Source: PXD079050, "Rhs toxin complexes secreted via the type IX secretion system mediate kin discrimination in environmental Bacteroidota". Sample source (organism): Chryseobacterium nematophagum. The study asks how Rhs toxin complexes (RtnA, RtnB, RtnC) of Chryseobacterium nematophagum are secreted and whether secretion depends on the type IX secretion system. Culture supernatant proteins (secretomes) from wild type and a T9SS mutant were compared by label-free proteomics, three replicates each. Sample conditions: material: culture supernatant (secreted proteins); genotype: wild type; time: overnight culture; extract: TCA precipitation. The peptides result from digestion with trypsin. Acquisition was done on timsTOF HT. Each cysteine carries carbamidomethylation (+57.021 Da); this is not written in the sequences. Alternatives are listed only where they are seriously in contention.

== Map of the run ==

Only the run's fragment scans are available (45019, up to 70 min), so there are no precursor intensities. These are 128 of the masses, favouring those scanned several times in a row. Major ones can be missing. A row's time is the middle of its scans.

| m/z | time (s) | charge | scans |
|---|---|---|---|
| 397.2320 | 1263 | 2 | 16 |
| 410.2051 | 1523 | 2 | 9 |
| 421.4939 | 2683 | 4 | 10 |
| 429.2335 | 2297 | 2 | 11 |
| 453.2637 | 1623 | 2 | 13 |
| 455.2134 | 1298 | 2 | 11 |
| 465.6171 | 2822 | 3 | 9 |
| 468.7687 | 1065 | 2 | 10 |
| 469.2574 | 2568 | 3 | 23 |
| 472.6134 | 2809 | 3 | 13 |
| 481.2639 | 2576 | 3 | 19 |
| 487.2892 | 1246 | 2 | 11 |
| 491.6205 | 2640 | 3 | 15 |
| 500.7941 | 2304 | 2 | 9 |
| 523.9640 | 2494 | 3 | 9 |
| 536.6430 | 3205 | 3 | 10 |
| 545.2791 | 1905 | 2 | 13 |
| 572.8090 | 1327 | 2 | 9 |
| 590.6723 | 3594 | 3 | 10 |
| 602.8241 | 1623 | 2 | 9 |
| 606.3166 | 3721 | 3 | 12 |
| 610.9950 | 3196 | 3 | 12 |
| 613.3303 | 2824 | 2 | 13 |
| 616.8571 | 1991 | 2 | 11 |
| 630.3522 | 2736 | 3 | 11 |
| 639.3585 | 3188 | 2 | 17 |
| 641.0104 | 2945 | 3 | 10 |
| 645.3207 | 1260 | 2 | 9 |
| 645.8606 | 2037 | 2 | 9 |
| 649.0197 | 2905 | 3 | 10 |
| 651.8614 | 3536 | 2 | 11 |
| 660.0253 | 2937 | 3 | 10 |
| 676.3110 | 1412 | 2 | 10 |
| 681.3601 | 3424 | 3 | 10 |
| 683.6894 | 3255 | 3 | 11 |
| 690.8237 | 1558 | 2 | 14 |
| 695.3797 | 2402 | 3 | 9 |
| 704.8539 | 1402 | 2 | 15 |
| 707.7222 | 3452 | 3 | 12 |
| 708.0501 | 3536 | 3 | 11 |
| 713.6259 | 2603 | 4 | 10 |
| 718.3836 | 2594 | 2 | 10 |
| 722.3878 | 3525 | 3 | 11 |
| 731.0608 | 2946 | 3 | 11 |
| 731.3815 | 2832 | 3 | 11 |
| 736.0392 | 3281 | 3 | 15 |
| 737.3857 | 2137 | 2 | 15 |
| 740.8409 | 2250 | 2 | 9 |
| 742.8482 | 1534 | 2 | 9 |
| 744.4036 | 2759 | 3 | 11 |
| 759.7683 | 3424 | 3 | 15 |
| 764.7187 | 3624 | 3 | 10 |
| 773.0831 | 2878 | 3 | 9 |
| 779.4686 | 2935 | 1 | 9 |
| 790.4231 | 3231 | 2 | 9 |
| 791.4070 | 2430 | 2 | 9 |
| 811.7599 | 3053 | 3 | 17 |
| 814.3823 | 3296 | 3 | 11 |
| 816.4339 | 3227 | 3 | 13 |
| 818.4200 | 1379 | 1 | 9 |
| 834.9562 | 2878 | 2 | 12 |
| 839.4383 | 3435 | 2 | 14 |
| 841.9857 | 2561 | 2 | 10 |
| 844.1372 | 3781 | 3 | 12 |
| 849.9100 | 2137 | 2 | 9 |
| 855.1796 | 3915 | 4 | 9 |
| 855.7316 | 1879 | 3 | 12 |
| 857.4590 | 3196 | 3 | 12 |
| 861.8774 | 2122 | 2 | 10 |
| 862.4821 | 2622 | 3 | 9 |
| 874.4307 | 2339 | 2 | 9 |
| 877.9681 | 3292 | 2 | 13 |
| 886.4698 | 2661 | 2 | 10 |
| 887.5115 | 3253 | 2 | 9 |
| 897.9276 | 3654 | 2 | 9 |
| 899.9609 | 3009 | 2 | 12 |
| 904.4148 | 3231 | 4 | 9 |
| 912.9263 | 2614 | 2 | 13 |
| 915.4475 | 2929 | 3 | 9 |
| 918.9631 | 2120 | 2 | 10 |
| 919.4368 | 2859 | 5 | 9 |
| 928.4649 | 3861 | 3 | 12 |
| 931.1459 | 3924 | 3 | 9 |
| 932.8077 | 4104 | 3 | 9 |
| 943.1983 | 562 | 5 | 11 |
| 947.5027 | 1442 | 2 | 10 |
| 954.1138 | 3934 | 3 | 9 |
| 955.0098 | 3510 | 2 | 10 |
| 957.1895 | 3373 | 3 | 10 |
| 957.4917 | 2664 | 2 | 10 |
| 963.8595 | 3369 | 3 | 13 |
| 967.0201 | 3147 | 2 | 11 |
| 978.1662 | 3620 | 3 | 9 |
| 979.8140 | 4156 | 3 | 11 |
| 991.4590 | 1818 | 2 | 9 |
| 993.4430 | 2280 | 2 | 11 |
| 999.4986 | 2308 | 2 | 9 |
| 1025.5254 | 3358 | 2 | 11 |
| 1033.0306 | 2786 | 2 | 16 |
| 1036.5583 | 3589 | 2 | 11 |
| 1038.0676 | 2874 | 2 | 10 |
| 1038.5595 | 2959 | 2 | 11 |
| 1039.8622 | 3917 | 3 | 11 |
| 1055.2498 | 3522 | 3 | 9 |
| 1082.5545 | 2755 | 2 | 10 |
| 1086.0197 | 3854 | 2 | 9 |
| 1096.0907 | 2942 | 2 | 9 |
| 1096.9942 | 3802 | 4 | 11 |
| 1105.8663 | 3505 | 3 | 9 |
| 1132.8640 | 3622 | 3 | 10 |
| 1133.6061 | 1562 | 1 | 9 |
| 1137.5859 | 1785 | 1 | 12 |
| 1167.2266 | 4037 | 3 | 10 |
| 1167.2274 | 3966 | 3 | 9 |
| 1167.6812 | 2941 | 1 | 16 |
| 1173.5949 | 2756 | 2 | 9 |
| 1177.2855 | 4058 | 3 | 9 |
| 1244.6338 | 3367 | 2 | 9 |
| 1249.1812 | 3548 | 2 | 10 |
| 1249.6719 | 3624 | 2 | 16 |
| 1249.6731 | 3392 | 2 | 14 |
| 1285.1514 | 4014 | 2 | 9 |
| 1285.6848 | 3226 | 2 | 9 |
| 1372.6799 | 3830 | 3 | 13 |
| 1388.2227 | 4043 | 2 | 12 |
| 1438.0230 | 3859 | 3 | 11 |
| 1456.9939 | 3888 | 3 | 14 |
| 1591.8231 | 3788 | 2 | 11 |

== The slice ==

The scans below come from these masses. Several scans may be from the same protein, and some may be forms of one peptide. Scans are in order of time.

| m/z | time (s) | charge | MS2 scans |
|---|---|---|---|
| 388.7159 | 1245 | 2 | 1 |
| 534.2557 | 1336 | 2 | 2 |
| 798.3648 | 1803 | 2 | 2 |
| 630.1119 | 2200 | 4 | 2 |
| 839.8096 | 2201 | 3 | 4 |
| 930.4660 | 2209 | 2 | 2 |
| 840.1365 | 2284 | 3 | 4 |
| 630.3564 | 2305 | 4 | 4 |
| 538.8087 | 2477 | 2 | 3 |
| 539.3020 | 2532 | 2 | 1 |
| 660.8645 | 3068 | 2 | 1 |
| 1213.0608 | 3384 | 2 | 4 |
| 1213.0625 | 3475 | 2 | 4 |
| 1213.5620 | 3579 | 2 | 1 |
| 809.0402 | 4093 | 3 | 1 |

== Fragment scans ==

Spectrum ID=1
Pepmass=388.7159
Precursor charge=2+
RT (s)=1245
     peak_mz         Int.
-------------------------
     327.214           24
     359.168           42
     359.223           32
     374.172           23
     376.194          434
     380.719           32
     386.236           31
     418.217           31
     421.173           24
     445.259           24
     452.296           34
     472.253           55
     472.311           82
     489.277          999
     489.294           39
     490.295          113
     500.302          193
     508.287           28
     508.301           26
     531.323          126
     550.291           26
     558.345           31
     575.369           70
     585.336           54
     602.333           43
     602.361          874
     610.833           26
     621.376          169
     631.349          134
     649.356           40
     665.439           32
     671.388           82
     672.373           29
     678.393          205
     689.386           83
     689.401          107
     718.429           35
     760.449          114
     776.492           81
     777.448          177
Top hit: SSLINSR
Probability: 0.99
Other possibilities: none
Ions assigned: 359.168: y3-NH3 | 376.194: y3 | 472.253: y4-NH3 | 489.277: y4 | 585.336: y5-NH3 | 602.361: y5 | 671.388: y6-H2O | 672.373: y6-NH3 | 689.401: y6

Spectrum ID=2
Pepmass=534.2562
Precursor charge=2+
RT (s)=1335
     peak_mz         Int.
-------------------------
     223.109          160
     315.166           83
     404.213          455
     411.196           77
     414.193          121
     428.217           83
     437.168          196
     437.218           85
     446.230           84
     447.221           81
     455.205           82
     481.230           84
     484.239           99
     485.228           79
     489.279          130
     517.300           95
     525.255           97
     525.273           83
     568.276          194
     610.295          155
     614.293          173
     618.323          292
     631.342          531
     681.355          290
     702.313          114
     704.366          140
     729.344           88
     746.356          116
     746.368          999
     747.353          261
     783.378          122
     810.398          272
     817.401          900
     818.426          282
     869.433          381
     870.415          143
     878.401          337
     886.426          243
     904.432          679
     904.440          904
Top hit: YSADNIAEGK
Probability: 0.99
Other possibilities: none
Ions assigned: 223.109: a2 | 315.166: y3-H2O | 404.213: y4 | 428.217: NIAE internal | 437.168: b4 | 517.300: y5 | 525.255: precursor-H2O++ | 631.342: y6 | 729.344: y7-NH3 | 746.368: y7 | 817.401: y8 | 886.426: y9-H2O | 904.440: y9

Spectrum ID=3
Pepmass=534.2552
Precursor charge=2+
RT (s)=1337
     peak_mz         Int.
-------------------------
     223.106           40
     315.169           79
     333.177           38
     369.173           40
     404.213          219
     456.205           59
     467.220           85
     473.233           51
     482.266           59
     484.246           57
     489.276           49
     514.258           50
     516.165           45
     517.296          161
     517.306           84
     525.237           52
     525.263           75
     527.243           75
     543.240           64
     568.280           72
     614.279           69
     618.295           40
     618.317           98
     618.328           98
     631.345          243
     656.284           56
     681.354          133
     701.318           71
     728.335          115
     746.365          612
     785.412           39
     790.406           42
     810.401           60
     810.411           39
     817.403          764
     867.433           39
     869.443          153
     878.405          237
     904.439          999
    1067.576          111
The same precursor as scan 2 and at about the same time. Shared peaks include scan 2's y4, y5, y6, y7, y8 and y9.
Top hit: YSADNIAEGK
Probability: 0.99
Other possibilities: none
Ions assigned: 223.106: a2 | 315.169: y3-H2O | 333.177: y3 | 404.213: y4 | 517.296: y5 | 631.345: y6 | 746.365: y7 | 817.403: y8 | 904.439: y9

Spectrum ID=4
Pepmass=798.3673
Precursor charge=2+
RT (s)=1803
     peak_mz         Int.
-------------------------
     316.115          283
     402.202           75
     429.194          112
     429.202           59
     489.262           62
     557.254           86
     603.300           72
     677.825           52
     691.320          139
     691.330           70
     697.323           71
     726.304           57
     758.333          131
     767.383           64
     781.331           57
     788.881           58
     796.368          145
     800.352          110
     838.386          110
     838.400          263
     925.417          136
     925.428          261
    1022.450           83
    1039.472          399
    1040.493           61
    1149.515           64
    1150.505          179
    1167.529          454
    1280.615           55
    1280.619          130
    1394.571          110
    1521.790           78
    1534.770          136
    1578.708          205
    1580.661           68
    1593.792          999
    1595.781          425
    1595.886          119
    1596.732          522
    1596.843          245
Top hit: ADEIQNSFSDENVK
Probability: 0.99
Other possibilities: none
Ions assigned: 316.115: b3 | 429.202: b4 | 557.254: b5 | 691.330: y6 | 758.333: b7 | 838.400: y7 | 925.428: y8 | 1022.450: y9-NH3 | 1039.472: y9 | 1149.515: y10-H2O | 1150.505: y10-NH3 | 1167.529: y10 | 1280.615: y11

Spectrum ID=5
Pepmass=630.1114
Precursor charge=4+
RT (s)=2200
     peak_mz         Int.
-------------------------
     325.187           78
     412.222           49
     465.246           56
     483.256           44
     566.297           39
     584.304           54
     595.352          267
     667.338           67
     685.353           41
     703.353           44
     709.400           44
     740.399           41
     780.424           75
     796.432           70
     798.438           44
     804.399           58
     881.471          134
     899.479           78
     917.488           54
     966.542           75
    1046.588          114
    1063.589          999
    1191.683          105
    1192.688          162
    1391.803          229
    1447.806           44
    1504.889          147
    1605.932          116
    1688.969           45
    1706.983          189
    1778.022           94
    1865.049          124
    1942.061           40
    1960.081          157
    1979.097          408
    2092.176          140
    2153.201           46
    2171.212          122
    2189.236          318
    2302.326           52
Top hit: TNIPINSATTLTVKPGLSNPHTIK
Probability: 0.99
Other possibilities: none
Ions assigned: 325.187: NIP internal | 412.222: PINS internal | 483.256: PINSA internal | 566.297: PGLSNP internal | 584.304: PINSAT internal | 595.352: y5 | 709.400: y6 | 740.399: b7 | 796.432: y7 | 966.542: y9 | 1046.588: y20++ | 1063.589: y10 | 1191.683: y11 | 1391.803: y13 | 1504.889: y14 | 1605.932: y15 | 1688.969: y16-H2O | 1706.983: y16 | 1778.022: y17 | 1865.049: y18 | 1979.097: y19 | 2092.176: y20 | 2171.212: y21-H2O | 2189.236: y21 | 2302.326: y22

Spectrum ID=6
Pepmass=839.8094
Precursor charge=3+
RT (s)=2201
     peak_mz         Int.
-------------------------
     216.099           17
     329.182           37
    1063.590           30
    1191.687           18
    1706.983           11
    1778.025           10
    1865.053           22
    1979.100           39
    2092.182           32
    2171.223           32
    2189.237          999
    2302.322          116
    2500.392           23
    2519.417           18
The same neutral mass as scan 5, in a different charge state and at about the same time. Recurring here: that scan's y11, y16, y17, y18, y19, y20, y21 and y22.
Top hit: TNIPINSATTLTVKPGLSNPHTIK
Probability: 0.90
Other possibilities: none
Ions assigned: 216.099: b2 | 329.182: b3 | 1063.590: y10 | 1191.687: y11 | 1706.983: y16 | 1778.025: y17 | 1865.053: y18 | 1979.100: y19 | 2092.182: y20 | 2171.223: y21-H2O | 2189.237: y21 | 2302.322: y22

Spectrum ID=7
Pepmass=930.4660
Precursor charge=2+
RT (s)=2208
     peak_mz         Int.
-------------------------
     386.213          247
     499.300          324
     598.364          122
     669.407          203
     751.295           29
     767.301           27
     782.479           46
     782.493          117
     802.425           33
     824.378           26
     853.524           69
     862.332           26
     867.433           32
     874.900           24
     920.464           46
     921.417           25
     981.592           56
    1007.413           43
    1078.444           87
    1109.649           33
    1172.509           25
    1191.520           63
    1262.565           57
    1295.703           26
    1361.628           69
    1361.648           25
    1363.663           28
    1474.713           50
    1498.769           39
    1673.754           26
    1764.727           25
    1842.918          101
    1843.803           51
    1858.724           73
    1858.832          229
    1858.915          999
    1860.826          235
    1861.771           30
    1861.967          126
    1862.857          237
Top hit: AGAYSDGEQQAIAVLPNR
Probability: 0.99
Other possibilities: none
Ions assigned: 386.213: y3 | 499.300: y4 | 598.364: y5 | 669.407: y6 | 751.295: b8 | 782.493: y7 | 853.524: y8 | 862.332: b9-NH3 | 981.592: y9 | 1007.413: b10 | 1078.444: b11 | 1109.649: y10 | 1191.520: b12 | 1262.565: b13 | 1295.703: y12 | 1361.628: b14 | 1474.713: b15

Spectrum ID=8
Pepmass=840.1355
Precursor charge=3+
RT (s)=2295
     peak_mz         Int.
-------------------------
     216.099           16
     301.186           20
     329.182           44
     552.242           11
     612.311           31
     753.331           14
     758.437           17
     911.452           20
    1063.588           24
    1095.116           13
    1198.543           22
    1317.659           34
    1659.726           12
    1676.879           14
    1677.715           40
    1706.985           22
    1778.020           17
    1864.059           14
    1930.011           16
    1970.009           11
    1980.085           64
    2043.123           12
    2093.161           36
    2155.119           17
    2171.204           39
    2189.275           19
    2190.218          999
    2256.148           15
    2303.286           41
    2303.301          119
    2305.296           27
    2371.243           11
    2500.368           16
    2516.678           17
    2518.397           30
Against scan 5, the neutral mass is about 0.97 Da heavier. Shared peaks include scan 5's y10, y16 and y17. Moved by the same mass: that scan's y19 to 1980.085, y20 to 2093.161, y21 to 2190.218, y22 to 2303.301.
Top hit: TNIPIN[Deamidated]SATTLTVKPGLSNPHTIK
Probability: 0.70
Other possibilities: TNIPINSATTLTVKPGLSNPHTIK at M+1, 0.15
The extra dalton could be deamidation or an isotope peak.
Ions assigned under the best match: 216.099: b2 | 301.186: a3 | 329.182: b3 | 1063.588: y10 | 1706.985: y16 | 1778.020: y17 | 1980.085: y19 | 2093.161: y20 | 2190.218: y21 | 2303.301: y22 | 2518.397: precursor

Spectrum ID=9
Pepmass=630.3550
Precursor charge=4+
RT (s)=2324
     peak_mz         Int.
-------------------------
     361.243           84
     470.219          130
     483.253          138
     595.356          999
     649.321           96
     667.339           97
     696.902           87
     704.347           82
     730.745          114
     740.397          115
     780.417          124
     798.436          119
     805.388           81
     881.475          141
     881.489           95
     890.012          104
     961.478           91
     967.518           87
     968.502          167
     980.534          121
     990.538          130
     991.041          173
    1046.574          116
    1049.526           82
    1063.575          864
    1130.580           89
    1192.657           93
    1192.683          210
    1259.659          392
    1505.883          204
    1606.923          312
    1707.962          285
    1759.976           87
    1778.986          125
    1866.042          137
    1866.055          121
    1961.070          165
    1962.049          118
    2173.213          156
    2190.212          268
Against scan 5, the neutral mass is about 0.97 Da heavier. Recurring here: that scan's b7 and y5. Moved by the same mass: that scan's y9 to 967.518, y11 to 1192.657, y14 to 1505.883, y15 to 1606.923, y16 to 1707.962.
Top hit: TNIPINSATTLTVKPGLSN[Deamidated]PHTIK
Probability: 0.90
Other possibilities: none
Ions assigned: 361.243: y3 | 483.253: PINSA internal | 595.356: y5 | 696.902: y13++ | 730.745: y21+++ | 740.397: b7 | 881.489: y17-NH3++ | 890.012: y17++ | 967.518: y9 | 990.538: y19++ | 991.041: y19++ isotope | 1046.574: y10-H2O | 1192.657: y11 | 1505.883: y14 | 1606.923: y15 | 1707.962: y16 | 1778.986: y17 | 1866.042: y18 | 1962.049: y19-H2O | 2173.213: y21-NH3 | 2190.212: y21

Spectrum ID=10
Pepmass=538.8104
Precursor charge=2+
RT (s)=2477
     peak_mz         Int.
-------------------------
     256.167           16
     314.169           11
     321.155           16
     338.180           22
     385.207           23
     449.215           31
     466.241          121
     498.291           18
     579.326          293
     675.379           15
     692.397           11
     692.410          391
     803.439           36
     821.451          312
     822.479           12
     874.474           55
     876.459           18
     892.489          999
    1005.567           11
Top hit: AIAQ[Deamidated]LLQYR
Probability: 0.99
Other possibilities: none
Ions assigned: 256.167: b3 | 314.169: IAQ[Deamidated] internal | 321.155: y2-NH3 | 338.180: y2 | 385.207: b4 | 449.215: y3-NH3 | 466.241: y3 | 498.291: b5 | 579.326: y4 | 675.379: y5-NH3 | 692.410: y5 | 821.451: y6 | 892.489: y7 | 1005.567: y8

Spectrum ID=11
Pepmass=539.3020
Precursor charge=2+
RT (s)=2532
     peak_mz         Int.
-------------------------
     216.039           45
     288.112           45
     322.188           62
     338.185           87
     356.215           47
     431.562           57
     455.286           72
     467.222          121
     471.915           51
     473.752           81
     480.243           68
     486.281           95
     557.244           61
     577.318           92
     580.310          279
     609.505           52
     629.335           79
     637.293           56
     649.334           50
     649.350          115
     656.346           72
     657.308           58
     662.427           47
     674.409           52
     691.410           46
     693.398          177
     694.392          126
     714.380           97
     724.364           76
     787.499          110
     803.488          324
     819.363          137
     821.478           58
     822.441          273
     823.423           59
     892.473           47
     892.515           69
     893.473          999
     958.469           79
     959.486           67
Relative to scan 10, the neutral mass is about 0.98 Da heavier. The peaks in common include that scan's y2. Shifted by that mass: that scan's y3 to 467.222, y4 to 580.310, y5 to 693.398, y6 to 822.441, y7 to 893.473.
Top hit: AIAQ[Deamidated]LLQ[Deamidated]YR
Probability: 0.99
Other possibilities: none
Ions assigned: 338.185: y2 | 467.222: y3 | 580.310: y4 | 693.398: y5 | 822.441: y6 | 893.473: y7

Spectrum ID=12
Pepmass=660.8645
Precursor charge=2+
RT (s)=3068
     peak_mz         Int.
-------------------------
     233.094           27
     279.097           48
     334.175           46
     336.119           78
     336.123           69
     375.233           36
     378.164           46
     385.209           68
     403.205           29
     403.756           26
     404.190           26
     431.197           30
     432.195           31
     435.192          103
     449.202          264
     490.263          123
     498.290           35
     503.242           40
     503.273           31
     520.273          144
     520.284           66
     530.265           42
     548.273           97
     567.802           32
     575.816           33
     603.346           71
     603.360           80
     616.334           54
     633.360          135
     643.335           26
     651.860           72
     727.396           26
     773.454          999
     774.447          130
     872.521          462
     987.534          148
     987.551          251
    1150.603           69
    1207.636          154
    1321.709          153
Top hit: LGYDVLGLDLSR
Probability: 0.99
Other possibilities: none
Ions assigned: 279.097: YD internal | 334.175: b3 | 336.119: GYD internal | 375.233: y3 | 378.164: YDV internal | 385.209: DVLG internal | 431.197: b4-H2O | 449.202: b4 | 490.263: y4 | 530.265: b5-H2O | 548.273: b5 | 575.816: y10++ | 603.346: y5 | 651.860: precursor-H2O++ | 773.454: y7 | 872.521: y8 | 987.551: y9 | 1150.603: y10 | 1207.636: y11

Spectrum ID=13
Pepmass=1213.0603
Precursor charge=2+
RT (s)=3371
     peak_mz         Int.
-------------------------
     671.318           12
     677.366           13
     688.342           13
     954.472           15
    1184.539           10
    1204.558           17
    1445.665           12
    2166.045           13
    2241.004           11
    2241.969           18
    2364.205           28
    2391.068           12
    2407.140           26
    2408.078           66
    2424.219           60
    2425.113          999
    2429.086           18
Top hit: LAQNNFYENFTENYCLGISK
Probability: 0.90
Other possibilities: none
Ions assigned: 671.318: b6-NH3 | 677.366: y6 | 688.342: b6 | 954.472: y8 | 1204.558: precursor-NH3++ | 1445.665: y12 | 2241.004: y18 | 2425.113: precursor

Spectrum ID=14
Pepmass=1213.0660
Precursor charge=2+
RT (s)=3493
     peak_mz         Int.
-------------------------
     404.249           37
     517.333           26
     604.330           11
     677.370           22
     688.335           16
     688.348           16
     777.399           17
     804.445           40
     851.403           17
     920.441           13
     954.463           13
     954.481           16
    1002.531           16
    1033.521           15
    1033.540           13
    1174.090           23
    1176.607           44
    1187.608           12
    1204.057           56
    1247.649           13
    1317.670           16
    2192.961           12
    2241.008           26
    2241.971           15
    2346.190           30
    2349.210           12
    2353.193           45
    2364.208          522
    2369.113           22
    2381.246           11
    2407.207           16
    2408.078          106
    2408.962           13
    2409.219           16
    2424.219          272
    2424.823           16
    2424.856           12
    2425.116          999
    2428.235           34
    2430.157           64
Same precursor as scan 13, but 2 min later. The peaks in common include scan 13's b6, y6, y8 and y18.
Top hit: LAQNNFYENFTENYCLGISK
Probability: 0.90
Other possibilities: none
Ions assigned: 404.249: y4 | 517.333: y5 | 677.370: y6 | 688.335: b6 | 851.403: b7 | 954.463: y8 | 1204.057: precursor-H2O++ | 2241.008: y18 | 2425.116: precursor

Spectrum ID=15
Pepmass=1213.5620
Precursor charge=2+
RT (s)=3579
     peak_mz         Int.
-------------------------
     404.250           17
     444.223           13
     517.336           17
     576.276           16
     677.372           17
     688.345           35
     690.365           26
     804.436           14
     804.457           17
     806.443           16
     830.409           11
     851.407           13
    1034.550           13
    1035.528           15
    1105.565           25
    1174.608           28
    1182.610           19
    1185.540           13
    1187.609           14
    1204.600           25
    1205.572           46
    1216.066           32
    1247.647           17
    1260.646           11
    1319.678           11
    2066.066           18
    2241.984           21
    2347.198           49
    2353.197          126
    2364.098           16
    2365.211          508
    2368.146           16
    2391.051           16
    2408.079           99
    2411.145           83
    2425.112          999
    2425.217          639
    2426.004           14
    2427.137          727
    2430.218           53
Against scan 14, the neutral mass is about 0.99 Da heavier. Recurring here: scan 14's b6, b7, y4, y5 and y6. Moved by the same mass: that scan's y18 to 2241.984.
Top hit: LAQNNFYENFTEN[Deamidated]YCLGISK
Probability: 0.70
Other possibilities: LAQNNFYENFTENYCLGISK at M+1, 0.05; LAQNNFYEN[Deamidated]FTENYCLGISK, 0.05
Ions assigned under the best match: 404.250: y4 | 517.336: y5 | 677.372: y6 | 688.345: b6 | 851.407: b7 | 1185.540: y10 | 2241.984: y18

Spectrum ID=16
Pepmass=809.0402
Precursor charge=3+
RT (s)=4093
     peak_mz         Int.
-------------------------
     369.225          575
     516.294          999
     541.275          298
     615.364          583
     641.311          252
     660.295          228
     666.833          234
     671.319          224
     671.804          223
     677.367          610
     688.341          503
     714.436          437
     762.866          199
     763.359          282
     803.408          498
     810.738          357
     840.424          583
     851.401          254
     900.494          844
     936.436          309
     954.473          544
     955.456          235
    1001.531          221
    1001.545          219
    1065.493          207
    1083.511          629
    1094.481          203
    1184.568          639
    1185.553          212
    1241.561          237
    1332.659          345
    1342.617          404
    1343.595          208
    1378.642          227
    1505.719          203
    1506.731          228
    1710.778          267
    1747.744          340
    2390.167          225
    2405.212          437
Same neutral mass as scan 13, in a different charge state, but 12 min later. The peaks in common include that scan's b6, y6 and y8.
Top hit: LAQNNFYENFTENYCLGISK
Probability: 0.90
Other possibilities: none
Ions assigned: 541.275: b5 | 671.319: b6-NH3 | 677.367: y6 | 688.341: b6 | 840.424: y7 | 851.401: b7 | 954.473: y8 | 1065.493: y9-H2O | 1083.511: y9 | 1094.481: b9 | 1184.568: y10 | 1241.561: b10 | 1342.617: b11

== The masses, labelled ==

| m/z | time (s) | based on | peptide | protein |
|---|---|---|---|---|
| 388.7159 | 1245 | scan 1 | SSLINSR | Uncharacterized protein (A0A3M7L5L1) |
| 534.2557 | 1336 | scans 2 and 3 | YSADNIAEGK | Cytochrome C (A0A3M7LET0) |
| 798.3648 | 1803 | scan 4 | ADEIQNSFSDENVK | Alpha-2-macroglobulin domain-containing protein (A0A3M7LAV8) |
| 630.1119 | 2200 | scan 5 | TNIPINSATTLTVKPGLSNPHTIK | Uncharacterized protein (A0A3M7L5L1) |
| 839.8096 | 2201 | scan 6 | TNIPINSATTLTVKPGLSNPHTIK | Uncharacterized protein (A0A3M7L5L1) |
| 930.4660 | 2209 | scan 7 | AGAYSDGEQQAIAVLPNR | Alpha-2-macroglobulin domain-containing protein (A0A3M7LAV8) |
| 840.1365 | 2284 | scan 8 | TNIPIN[Deamidated]SATTLTVKPGLSNPHTIK (uncertain) | Uncharacterized protein (A0A3M7L5L1) |
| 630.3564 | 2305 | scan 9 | TNIPINSATTLTVKPGLSN[Deamidated]PHTIK | Uncharacterized protein (A0A3M7L5L1) |
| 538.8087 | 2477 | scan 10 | AIAQ[Deamidated]LLQYR | Uncharacterized protein (A0A3M7L5L1) |
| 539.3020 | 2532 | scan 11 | AIAQ[Deamidated]LLQ[Deamidated]YR | Uncharacterized protein (A0A3M7L5L1) |
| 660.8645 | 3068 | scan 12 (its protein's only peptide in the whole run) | LGYDVLGLDLSR | Class I SAM-dependent methyltransferase (A0A3M7L794) (rests on one peptide) |
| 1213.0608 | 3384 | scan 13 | LAQNNFYENFTENYCLGISK | Uncharacterized protein (A0A3M7L5L1) |
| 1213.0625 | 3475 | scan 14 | LAQNNFYENFTENYCLGISK | Uncharacterized protein (A0A3M7L5L1) |
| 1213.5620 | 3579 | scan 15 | LAQNNFYENFTEN[Deamidated]YCLGISK (modification uncertain) | Uncharacterized protein (A0A3M7L5L1) |
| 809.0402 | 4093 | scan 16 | LAQNNFYENFTENYCLGISK | Uncharacterized protein (A0A3M7L5L1) |

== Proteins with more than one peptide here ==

- Scans 1, 5, 6, 8, 9, 10, 11, 13, 14, 15 and 16: 4 peptides of Uncharacterized protein (D1632_17050, A0A3M7L5L1). These scans cover residues 324-339 and 388-431 of its 530 residues.
- Scans 4 and 7: 2 peptides of Alpha-2-macroglobulin domain-containing protein (D1632_08670, A0A3M7LAV8). These scans cover residues 776-789 and 1336-1353 of its 1952 residues.